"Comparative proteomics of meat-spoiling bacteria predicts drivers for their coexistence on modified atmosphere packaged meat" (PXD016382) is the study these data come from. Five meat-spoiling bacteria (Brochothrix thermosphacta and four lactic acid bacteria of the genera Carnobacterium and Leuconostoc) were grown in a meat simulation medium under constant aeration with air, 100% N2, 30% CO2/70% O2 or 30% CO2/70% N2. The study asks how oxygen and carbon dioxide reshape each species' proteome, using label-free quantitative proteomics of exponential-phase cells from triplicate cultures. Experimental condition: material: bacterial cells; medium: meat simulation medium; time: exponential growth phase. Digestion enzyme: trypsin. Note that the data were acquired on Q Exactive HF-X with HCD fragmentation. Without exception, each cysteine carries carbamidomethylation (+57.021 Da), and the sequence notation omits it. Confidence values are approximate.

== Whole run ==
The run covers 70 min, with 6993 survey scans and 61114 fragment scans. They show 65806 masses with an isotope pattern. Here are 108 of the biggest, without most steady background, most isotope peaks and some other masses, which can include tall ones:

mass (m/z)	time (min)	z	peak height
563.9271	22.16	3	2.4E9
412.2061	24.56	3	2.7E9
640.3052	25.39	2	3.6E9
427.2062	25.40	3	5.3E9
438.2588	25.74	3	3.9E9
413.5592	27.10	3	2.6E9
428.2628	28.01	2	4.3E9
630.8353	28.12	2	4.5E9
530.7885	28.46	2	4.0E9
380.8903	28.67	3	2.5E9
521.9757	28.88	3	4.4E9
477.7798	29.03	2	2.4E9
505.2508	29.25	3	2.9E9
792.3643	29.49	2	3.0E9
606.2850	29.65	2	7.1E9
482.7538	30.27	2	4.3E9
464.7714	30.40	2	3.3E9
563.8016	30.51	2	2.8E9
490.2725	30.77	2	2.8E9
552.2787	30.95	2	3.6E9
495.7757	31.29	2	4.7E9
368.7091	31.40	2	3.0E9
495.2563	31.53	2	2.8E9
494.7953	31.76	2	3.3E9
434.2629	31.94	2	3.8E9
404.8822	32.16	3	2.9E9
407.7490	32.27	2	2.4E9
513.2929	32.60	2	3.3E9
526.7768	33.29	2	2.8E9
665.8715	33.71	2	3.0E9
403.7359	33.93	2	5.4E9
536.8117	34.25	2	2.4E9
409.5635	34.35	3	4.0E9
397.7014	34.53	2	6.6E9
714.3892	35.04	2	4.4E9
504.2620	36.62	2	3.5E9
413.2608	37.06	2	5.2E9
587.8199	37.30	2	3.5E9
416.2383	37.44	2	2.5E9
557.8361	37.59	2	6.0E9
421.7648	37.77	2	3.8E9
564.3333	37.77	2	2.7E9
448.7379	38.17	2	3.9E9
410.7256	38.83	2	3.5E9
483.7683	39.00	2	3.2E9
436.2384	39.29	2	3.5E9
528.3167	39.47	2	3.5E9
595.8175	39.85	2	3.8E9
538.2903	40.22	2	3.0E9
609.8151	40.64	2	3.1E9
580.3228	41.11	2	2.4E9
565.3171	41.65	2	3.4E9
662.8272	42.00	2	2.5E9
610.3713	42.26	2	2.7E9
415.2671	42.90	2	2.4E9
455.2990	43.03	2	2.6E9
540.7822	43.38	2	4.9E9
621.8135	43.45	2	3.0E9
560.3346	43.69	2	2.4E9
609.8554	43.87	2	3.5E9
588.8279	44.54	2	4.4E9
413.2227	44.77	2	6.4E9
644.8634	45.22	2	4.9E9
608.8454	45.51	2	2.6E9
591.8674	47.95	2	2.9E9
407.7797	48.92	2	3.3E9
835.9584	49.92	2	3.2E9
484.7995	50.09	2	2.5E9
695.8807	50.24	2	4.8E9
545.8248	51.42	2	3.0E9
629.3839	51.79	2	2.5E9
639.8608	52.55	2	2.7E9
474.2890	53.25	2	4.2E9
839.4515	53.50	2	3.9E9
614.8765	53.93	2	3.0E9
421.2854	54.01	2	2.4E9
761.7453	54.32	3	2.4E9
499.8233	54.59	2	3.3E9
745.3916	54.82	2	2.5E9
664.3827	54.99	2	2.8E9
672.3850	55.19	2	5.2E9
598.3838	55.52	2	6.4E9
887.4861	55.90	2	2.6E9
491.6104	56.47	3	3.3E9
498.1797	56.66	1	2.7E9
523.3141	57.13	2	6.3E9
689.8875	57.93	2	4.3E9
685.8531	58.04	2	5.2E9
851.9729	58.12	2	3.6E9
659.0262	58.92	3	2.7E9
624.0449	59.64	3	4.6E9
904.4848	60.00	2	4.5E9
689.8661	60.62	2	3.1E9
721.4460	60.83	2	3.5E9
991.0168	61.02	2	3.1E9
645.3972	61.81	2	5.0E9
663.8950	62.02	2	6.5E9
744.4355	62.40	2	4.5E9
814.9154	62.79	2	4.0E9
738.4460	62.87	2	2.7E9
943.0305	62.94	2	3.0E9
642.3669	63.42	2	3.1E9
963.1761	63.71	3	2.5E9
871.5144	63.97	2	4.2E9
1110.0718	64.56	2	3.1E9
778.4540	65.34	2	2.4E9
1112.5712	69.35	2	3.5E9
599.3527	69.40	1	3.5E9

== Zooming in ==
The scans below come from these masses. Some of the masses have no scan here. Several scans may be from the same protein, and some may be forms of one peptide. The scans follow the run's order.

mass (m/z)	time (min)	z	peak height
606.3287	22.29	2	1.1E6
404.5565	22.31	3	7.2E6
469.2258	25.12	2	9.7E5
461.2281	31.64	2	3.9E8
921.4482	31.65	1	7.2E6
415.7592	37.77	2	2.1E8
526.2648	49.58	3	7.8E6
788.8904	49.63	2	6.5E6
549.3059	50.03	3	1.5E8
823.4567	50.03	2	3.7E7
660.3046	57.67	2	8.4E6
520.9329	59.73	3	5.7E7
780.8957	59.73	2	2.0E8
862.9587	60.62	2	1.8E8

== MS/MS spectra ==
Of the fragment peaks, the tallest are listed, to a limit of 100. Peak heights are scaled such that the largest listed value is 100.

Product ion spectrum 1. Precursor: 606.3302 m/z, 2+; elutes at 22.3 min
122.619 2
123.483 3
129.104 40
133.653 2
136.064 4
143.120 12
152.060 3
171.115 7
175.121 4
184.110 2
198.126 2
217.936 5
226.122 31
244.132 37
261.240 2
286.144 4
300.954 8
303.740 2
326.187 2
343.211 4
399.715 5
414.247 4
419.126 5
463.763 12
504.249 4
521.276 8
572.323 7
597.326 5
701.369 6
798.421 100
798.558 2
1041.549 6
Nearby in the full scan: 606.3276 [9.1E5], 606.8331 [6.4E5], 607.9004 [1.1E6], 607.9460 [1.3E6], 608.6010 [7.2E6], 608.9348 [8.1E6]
Fragment annotation:
y1 +R 175.121
y3 +PA 343.211
y4 +A 414.247
y6 +SA 572.323
y7 +E 701.369
y8 +P 798.421
y8 2+ 399.715
y9 2+ +K 463.763
y10 +D 1041.549
y10 2+ 521.276
b2 +AV 171.115
b3 +D 286.144
y3-NH3 326.187
a2 143.120
p-H2O 2+ 597.326
int DK 244.132
Best hit: AVDKPESAAPAR
Match confidence: secure
Lower-ranked matches: none
Source protein: RNA-binding protein S1 (CKN69_09270, A0A2R8A3D4)

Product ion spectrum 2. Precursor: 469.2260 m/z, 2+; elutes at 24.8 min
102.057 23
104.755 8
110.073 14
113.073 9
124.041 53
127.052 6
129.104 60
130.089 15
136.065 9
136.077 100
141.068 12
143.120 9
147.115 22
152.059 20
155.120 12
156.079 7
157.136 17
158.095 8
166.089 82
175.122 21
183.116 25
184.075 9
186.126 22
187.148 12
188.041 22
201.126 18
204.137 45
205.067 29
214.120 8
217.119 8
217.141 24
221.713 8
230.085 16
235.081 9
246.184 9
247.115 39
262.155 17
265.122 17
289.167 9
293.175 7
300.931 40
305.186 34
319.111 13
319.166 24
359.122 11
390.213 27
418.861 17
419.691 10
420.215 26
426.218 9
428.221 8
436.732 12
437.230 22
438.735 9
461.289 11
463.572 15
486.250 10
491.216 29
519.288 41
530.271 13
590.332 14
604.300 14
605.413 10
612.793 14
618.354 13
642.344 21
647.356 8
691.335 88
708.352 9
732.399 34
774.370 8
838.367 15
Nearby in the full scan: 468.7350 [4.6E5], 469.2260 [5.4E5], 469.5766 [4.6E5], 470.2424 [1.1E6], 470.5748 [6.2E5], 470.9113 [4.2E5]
Fragment annotation:
y1 +K 147.115
y2 +G 204.137
y3 +D 319.166
y5 +GD 491.216
y6 +I 604.300
y7 +S 691.335
y8 +M(ox) 838.367
y8 2+ 419.691
b2 +VM(ox) 247.115
y1-H2O 129.104
y1-NH3 130.089
y2-H2O 186.126
y8-CH4SO 774.370
b2-CH4SO 183.116
b5-H2O 486.250
Best hit: VM(ox)SIGDDGK
Match confidence: secure
Lower-ranked matches: none
Source protein: RNA-binding protein S1 (CKN69_09270, A0A2R8A3D4)
Probably co-isolated: GM(ox)NVVDTGK (2+, m/z 468.73): b2 205.067, y3 305.186, b3 319.111, y4 420.215, y5 519.288, y6 618.354, y7 732.399

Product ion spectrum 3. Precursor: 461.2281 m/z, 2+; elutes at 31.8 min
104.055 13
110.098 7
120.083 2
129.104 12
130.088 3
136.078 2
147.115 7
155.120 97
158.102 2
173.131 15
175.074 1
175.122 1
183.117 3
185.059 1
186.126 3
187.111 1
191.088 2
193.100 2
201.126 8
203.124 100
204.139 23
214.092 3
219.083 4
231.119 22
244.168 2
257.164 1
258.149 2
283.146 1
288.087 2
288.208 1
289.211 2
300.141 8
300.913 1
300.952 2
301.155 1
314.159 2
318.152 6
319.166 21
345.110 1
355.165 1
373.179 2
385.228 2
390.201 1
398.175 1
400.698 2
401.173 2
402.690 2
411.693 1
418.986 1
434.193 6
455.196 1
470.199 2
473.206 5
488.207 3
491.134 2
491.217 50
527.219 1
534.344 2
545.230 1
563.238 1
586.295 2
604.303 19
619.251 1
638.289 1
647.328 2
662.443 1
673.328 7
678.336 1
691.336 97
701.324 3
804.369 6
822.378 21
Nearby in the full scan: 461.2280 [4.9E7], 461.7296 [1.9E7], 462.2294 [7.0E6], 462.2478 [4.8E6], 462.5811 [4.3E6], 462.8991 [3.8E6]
Compared with scan 2, the neutral mass is about 16.00 Da lighter. The peaks in common include that scan's y1, y2, y3, y5, y6 and y7. Moved by the same mass, divided by the ion's charge: that scan's b2 to 231.119, y8 to 822.378, y8 2+ to 411.693.
Fragment annotation:
y1 +K 147.115
y2 +G 204.139
y3 +D 319.166
y4 +D 434.193
y5 +G 491.217
y6 +I 604.303
y7 +S 691.336
y8 +M 822.378
y8 2+ 411.693
b2 +VM 231.119
b3 +S 318.152
y1-H2O 129.104
y1-NH3 130.088
y2-H2O 186.126
y2-NH3 187.111
y3-H2O 301.155
y5-H2O 473.206
y6-H2O 586.295
y7-H2O 673.328
y8-H2O 804.369
y8-H2O 2+ 402.690
b3-H2O 300.141
a2 203.124
int SI-CO 173.131
int SI-H2O 183.117
int MS-CO 191.088
int SI 201.126
int MS 219.083
int SIG 258.149
int GDD 288.087
int GDDG 345.110
int SIGD 373.179
int IGDD 401.173
imm M 104.055
Best hit: VMSIGDDGK
Match confidence: secure
Lower-ranked matches: none
Source protein: RNA-binding protein S1 (CKN69_09270, A0A2R8A3D4)

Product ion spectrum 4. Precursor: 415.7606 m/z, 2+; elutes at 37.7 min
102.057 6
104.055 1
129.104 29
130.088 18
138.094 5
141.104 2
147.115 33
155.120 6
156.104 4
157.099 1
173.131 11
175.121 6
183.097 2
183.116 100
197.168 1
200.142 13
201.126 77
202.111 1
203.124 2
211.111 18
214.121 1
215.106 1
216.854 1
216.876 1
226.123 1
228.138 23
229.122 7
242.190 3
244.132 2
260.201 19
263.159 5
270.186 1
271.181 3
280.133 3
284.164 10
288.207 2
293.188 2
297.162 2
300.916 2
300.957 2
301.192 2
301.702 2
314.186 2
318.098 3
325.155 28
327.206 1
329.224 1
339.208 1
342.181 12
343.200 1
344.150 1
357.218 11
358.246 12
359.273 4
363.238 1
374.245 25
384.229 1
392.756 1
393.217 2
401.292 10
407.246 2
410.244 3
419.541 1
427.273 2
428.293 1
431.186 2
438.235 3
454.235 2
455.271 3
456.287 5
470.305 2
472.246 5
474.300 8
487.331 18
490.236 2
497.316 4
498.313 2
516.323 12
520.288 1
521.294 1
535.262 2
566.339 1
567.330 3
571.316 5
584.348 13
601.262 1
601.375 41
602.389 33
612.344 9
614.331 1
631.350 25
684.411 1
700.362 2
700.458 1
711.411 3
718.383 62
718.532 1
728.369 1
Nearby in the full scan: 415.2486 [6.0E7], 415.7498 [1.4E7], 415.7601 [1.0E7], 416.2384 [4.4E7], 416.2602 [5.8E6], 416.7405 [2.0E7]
Fragment annotation:
y1 +K 147.115
y2 +L 260.201
y3 +V 359.273
y4 +D 474.300
y5 +K 602.389
y5 2+ 301.702
y6 2+ +I 358.246
b2 +DI 229.122
b3 +K 357.218
b4 +D 472.246
b5 +V 571.316
y1-H2O 129.104
y1-NH3 130.088
y2-H2O 242.190
y4-H2O 456.287
y5-NH3 2+ 293.188
b2-H2O 211.111
b3-H2O 339.208
b4-H2O 454.235
a2 201.126
a3 329.224
p-NH3 2+ 407.246
int KDV 343.200
Best hit: DIKDVLK
Match confidence: secure
Lower-ranked matches: none
Source protein: RNA-binding protein S1 (CKN69_09270, A0A2R8A3D4)
Probably co-isolated: ISDDIIR (2+, m/z 416.24): y1 175.121, y2 288.207, y3 401.292, b4 431.186, y4 516.323, y5 631.350, y6 718.383

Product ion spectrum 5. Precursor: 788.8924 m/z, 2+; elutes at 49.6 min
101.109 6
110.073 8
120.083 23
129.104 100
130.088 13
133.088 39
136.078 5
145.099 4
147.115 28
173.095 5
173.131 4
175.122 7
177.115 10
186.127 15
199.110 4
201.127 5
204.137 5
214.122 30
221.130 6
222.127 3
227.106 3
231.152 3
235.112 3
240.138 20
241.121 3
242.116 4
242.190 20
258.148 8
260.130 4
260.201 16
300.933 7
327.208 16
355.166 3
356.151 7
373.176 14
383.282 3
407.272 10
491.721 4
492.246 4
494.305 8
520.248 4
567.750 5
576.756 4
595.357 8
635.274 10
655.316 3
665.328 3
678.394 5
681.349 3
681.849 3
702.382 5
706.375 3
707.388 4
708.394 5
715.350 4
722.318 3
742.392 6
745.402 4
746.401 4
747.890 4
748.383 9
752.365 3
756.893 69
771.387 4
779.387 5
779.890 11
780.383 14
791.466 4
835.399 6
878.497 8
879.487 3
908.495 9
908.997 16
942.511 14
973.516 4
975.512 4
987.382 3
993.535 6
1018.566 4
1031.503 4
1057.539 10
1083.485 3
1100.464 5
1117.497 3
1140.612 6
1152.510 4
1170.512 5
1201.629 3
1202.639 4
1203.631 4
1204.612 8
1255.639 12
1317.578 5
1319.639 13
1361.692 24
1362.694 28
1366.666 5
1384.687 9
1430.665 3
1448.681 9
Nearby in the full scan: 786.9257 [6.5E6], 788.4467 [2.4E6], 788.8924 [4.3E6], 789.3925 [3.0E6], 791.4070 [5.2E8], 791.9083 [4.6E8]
Fragment annotation:
y1 +K 147.115
y2 +L 260.201
y3 +F 407.272
y4 +S 494.305
y5 +T 595.357
y6 +M(ox) 742.392
y8 +SL 942.511
y9 +D 1057.539
y10 +F 1204.612
y11 +D 1319.639
y12 +E 1448.681
b2 +KE 258.148
b3 +D 373.176
b4 +F 520.248
b5 +D 635.274
b6 +S 722.318
b7 +L 835.399
b8 2+ +M(ox) 491.721
b9 +T 1083.485
b10 +S 1170.512
b11 +F 1317.578
b12 +L 1430.665
y1-H2O 129.104
y1-NH3 130.088
y2-H2O 242.190
y6-CH4SO 678.394
y9-CH4SO 993.535
y10-CH4SO 1140.612
y11-CH4SO 1255.639
y12-CH4SO 1384.687
b2-H2O 240.138
b2-NH3 241.121
b3-H2O 355.166
b3-NH3 356.151
b10-H2O 1152.510
b10-H2O 2+ 576.756
b12-CH4SO 1366.666
a1 101.109
p-CH4SO 2+ 756.893
p-H2O 2+ 779.890
p-NH3 2+ 780.383
imm F 120.083
Best hit: KEDFDSLM(ox)TSFLK
Match confidence: secure
Lower-ranked matches: none
Source protein: RNA-binding protein S1 (CKN69_09270, A0A2R8A3D4)

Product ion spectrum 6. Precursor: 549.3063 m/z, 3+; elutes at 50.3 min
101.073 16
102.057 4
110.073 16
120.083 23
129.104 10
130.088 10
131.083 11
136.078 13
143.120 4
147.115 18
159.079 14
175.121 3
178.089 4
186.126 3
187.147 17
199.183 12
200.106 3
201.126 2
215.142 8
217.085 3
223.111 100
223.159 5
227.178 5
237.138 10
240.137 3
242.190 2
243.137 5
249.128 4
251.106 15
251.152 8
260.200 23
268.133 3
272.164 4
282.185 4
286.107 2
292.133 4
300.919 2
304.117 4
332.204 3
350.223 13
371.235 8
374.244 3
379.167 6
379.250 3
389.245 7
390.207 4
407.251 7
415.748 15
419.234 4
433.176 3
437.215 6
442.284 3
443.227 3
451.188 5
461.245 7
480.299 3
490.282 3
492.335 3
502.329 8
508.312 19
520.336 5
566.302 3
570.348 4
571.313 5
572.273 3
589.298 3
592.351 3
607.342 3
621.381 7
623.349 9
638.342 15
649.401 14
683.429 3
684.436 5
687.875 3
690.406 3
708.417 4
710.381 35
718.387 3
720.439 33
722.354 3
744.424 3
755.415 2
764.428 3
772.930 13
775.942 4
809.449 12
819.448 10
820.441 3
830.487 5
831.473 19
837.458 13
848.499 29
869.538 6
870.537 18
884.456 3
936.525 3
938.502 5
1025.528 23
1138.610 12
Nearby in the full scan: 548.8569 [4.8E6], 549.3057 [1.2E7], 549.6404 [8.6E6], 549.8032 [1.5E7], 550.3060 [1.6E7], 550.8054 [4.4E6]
Fragment annotation:
y1 +K 147.115
y2 +I 260.200
y5 +DTF 623.349
y6 +S 710.381
y7 +V 809.449
y8 +E 938.502
y9 +S 1025.528
y10 +I 1138.610
y11 2+ +H 638.342
y12 2+ +V 687.875
y13 2+ +L 744.424
y14 2+ +G 772.930
b2 +TG 159.079
b3 +L 272.164
b4 +V 371.235
b6 +HI 621.381
b7 +S 708.417
b8 +E 837.458
b8 2+ 419.234
b9 +V 936.525
y1-H2O 129.104
y1-NH3 130.088
y2-H2O 242.190
b5-H2O 490.282
b7-H2O 690.406
b8-H2O 819.448
a2 131.083
int SDT-H2O 286.107
int SDT 304.117
int LVH 350.223
int SDTF 451.188
imm E 102.057
imm H 110.073
imm F 120.083
Best hit: TGLVHISEVSDTFIK
Match confidence: secure
Lower-ranked matches: none
Source protein: RNA-binding protein S1 (CKN69_09270, A0A2R8A3D4)
Probably co-isolated: SYQAFLEIK (2+, m/z 549.80): b2 251.106, b3 379.167, y3 389.245, y4 502.329, y5 649.401, y6 720.439, y7 848.499

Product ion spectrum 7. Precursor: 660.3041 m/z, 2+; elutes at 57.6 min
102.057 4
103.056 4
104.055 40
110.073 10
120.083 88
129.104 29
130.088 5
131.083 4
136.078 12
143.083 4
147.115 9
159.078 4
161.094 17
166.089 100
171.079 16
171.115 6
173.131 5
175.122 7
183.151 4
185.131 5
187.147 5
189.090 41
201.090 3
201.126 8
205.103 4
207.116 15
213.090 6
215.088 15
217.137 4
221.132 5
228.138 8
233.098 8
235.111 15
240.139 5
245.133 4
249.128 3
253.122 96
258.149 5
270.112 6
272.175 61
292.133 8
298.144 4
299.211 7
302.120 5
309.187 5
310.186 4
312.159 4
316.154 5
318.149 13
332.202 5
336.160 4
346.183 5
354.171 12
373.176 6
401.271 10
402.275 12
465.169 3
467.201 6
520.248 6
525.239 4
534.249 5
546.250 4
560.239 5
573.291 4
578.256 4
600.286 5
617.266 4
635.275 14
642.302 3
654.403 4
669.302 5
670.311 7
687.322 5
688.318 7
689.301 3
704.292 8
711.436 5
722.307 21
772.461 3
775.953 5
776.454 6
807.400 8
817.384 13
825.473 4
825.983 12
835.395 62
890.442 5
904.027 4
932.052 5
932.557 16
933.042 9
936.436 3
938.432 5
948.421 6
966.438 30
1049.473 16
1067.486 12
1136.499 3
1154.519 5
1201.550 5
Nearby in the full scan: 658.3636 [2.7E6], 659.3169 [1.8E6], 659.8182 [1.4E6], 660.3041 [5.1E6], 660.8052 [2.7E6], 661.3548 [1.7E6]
Relative to scan 5, this peptide measures about 257.18 Da lighter. Recurring here: scan 5's b2, b3, b4, b5, b6 and b7.
Fragment annotation:
y1 +F 166.089
y2 +S 253.122
y3 +T 354.171
b2 +KE 258.149
b3 +D 373.176
b4 +F 520.248
b5 +D 635.275
b6 +S 722.307
b7 +L 835.395
b8 +M 966.438
b9 +T 1067.486
b9 2+ 534.249
b10 +S 1154.519
y2-H2O 235.111
y3-H2O 336.160
y4-H2O 467.201
b2-H2O 240.139
b5-H2O 617.266
b6-H2O 704.292
b7-H2O 817.384
b8-H2O 948.421
b9-H2O 1049.473
b9-H2O 2+ 525.239
b10-H2O 1136.499
a7 807.400
int TS-CO 161.094
int TS-H2O 171.079
int SL-CO 173.131
int TS 189.090
int SL 201.126
int MT-CO 205.103
int MT-H2O 215.088
int MT 233.098
int LM 245.133
int DSL-H2O 298.144
int DSL 316.154
int LMT 346.183
int DFDS 465.169
imm E 102.057
imm M 104.055
imm F 120.083
Best hit: KEDFDSLMTSF
Match confidence: secure
Lower-ranked matches: none
Source protein: RNA-binding protein S1 (CKN69_09270, A0A2R8A3D4)

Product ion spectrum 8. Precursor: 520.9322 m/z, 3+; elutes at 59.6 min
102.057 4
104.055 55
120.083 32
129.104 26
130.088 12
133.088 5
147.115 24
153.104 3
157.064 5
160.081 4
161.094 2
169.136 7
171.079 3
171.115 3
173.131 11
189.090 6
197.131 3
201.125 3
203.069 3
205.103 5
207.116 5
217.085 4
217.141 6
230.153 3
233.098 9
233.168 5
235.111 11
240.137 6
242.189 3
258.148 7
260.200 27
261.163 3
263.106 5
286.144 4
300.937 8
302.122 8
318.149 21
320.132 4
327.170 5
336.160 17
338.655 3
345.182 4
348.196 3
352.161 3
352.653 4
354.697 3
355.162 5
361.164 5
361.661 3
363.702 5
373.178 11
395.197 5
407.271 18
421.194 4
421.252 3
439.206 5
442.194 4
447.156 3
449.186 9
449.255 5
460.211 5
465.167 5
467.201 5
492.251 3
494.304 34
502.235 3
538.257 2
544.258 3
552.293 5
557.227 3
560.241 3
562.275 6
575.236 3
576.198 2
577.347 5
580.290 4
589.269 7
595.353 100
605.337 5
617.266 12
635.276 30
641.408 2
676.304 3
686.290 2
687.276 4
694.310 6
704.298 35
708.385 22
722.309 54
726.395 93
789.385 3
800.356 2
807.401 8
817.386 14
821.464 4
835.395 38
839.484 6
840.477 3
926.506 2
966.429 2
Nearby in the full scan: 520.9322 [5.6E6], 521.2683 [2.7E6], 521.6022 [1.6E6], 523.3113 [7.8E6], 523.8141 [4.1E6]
Against scan 5, this peptide measures about 16.00 Da lighter. Shared peaks include scan 5's b5, b6, b7, y1, y2, y3, y4 and y5. Shifted by that mass: scan 5's y6 to 726.395, y8 to 926.506.
Fragment annotation:
y1 +K 147.115
y2 +L 260.200
y3 +F 407.271
y4 +S 494.304
y5 +T 595.353
y6 +M 726.395
y6 2+ 363.702
y7 +L 839.484
y8 +S 926.506
b2 +KE 258.148
b3 +D 373.178
b5 +FD 635.276
b6 +S 722.309
b6 2+ 361.661
b7 +L 835.395
b8 +M 966.429
y1-H2O 129.104
y1-NH3 130.088
y2-H2O 242.189
y5-H2O 577.347
y6-H2O 708.385
y6-H2O 2+ 354.697
y7-H2O 821.464
b2-H2O 240.137
b4-H2O 502.235
b5-H2O 617.266
b6-H2O 704.298
b6-H2O 2+ 352.653
b7-H2O 817.386
a2 230.153
a3 345.182
a6 694.310
a7 807.401
int TS-CO 161.094
int TS-H2O 171.079
int SL-CO 173.131
int TS 189.090
int SL 201.125
int DS 203.069
int MT-CO 205.103
int SF-CO 207.116
int MT 233.098
int FL-CO 233.168
int SF 235.111
int FL 261.163
int DF 263.106
int MTS-H2O 302.122
int TSF-H2O 318.149
int MTS 320.132
int TSF 336.160
int SFL 348.196
int DFDS 465.167
int MTSF 467.201
imm E 102.057
imm M 104.055
imm F 120.083
Best hit: KEDFDSLMTSFLK
Match confidence: secure
Lower-ranked matches: none
Source protein: RNA-binding protein S1 (CKN69_09270, A0A2R8A3D4)

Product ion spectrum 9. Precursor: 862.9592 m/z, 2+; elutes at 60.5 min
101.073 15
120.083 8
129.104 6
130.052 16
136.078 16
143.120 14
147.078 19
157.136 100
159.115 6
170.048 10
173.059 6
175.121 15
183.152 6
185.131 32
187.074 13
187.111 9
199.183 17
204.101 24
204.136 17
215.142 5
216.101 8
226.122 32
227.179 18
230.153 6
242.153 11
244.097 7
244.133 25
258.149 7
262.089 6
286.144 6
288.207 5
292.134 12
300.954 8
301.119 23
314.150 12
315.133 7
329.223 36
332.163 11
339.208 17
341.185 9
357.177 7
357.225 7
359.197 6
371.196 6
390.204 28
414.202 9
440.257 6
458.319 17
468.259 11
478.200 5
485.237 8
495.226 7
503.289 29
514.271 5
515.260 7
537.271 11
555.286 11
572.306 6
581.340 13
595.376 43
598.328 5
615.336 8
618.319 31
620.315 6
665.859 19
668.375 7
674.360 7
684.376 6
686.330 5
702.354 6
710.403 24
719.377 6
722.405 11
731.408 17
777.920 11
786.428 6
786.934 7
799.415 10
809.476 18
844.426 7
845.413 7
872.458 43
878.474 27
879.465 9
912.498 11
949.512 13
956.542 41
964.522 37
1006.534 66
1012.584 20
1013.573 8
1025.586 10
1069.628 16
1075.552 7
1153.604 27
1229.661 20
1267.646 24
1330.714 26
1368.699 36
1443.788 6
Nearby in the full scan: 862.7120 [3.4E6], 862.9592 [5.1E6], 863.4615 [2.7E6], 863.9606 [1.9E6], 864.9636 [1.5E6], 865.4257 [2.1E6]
Fragment annotation:
y2 +GK 204.136
y4 +GE 390.204
y5 +L 503.289
y6 +D 618.319
y7 +I 731.408
y8 +F 878.474
y9 +A 949.512
y10 +G 1006.534
y11 +F 1153.604
y12 +N 1267.646
y13 +T 1368.699
b2 +VS 187.111
b3 +G 244.133
b6 +ITN 572.306
b7 +F 719.377
y1-H2O 129.104
b3-H2O 226.122
b4-H2O 339.208
b5-H2O 440.257
b6-NH3 555.286
b7-NH3 702.354
a2 159.115
int GEG 244.097
int SGI 258.149
int DLG 286.144
int SGIT 359.197
imm F 120.083
Best hit: VSGITNFGAFIDLGEGK
Match confidence: secure
Lower-ranked matches: none
Source protein: RNA-binding protein S1 (CKN69_09270, A0A2R8A3D4)

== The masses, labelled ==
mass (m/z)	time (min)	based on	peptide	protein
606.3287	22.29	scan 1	AVDKPESAAPAR	RNA-binding protein S1 (A0A2R8A3D4)
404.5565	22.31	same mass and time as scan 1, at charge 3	AVDKPESAAPAR	RNA-binding protein S1 (A0A2R8A3D4)
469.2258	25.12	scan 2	VM(ox)SIGDDGK	RNA-binding protein S1 (A0A2R8A3D4)
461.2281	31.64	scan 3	VMSIGDDGK	RNA-binding protein S1 (A0A2R8A3D4)
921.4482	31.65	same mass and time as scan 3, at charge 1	VMSIGDDGK	RNA-binding protein S1 (A0A2R8A3D4)
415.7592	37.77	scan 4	DIKDVLK	RNA-binding protein S1 (A0A2R8A3D4)
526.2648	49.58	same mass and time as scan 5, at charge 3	KEDFDSLM(ox)TSFLK	RNA-binding protein S1 (A0A2R8A3D4)
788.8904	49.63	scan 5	KEDFDSLM(ox)TSFLK	RNA-binding protein S1 (A0A2R8A3D4)
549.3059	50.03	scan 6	TGLVHISEVSDTFIK	RNA-binding protein S1 (A0A2R8A3D4)
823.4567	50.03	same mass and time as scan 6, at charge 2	TGLVHISEVSDTFIK	RNA-binding protein S1 (A0A2R8A3D4)
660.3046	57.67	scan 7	KEDFDSLMTSF	RNA-binding protein S1 (A0A2R8A3D4)
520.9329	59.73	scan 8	KEDFDSLMTSFLK	RNA-binding protein S1 (A0A2R8A3D4)
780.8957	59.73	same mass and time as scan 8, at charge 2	KEDFDSLMTSFLK	RNA-binding protein S1 (A0A2R8A3D4)
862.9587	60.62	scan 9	VSGITNFGAFIDLGEGK	RNA-binding protein S1 (A0A2R8A3D4)

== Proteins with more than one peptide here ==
- Scans 1, 2, 3, 4, 5, 6, 7, 8 and 9: 7 peptides of RNA-binding protein S1 (CKN69_09270, A0A2R8A3D4). These scans cover residues 13-51, 60-68, 76-87 and 129-141 of its 166 residues.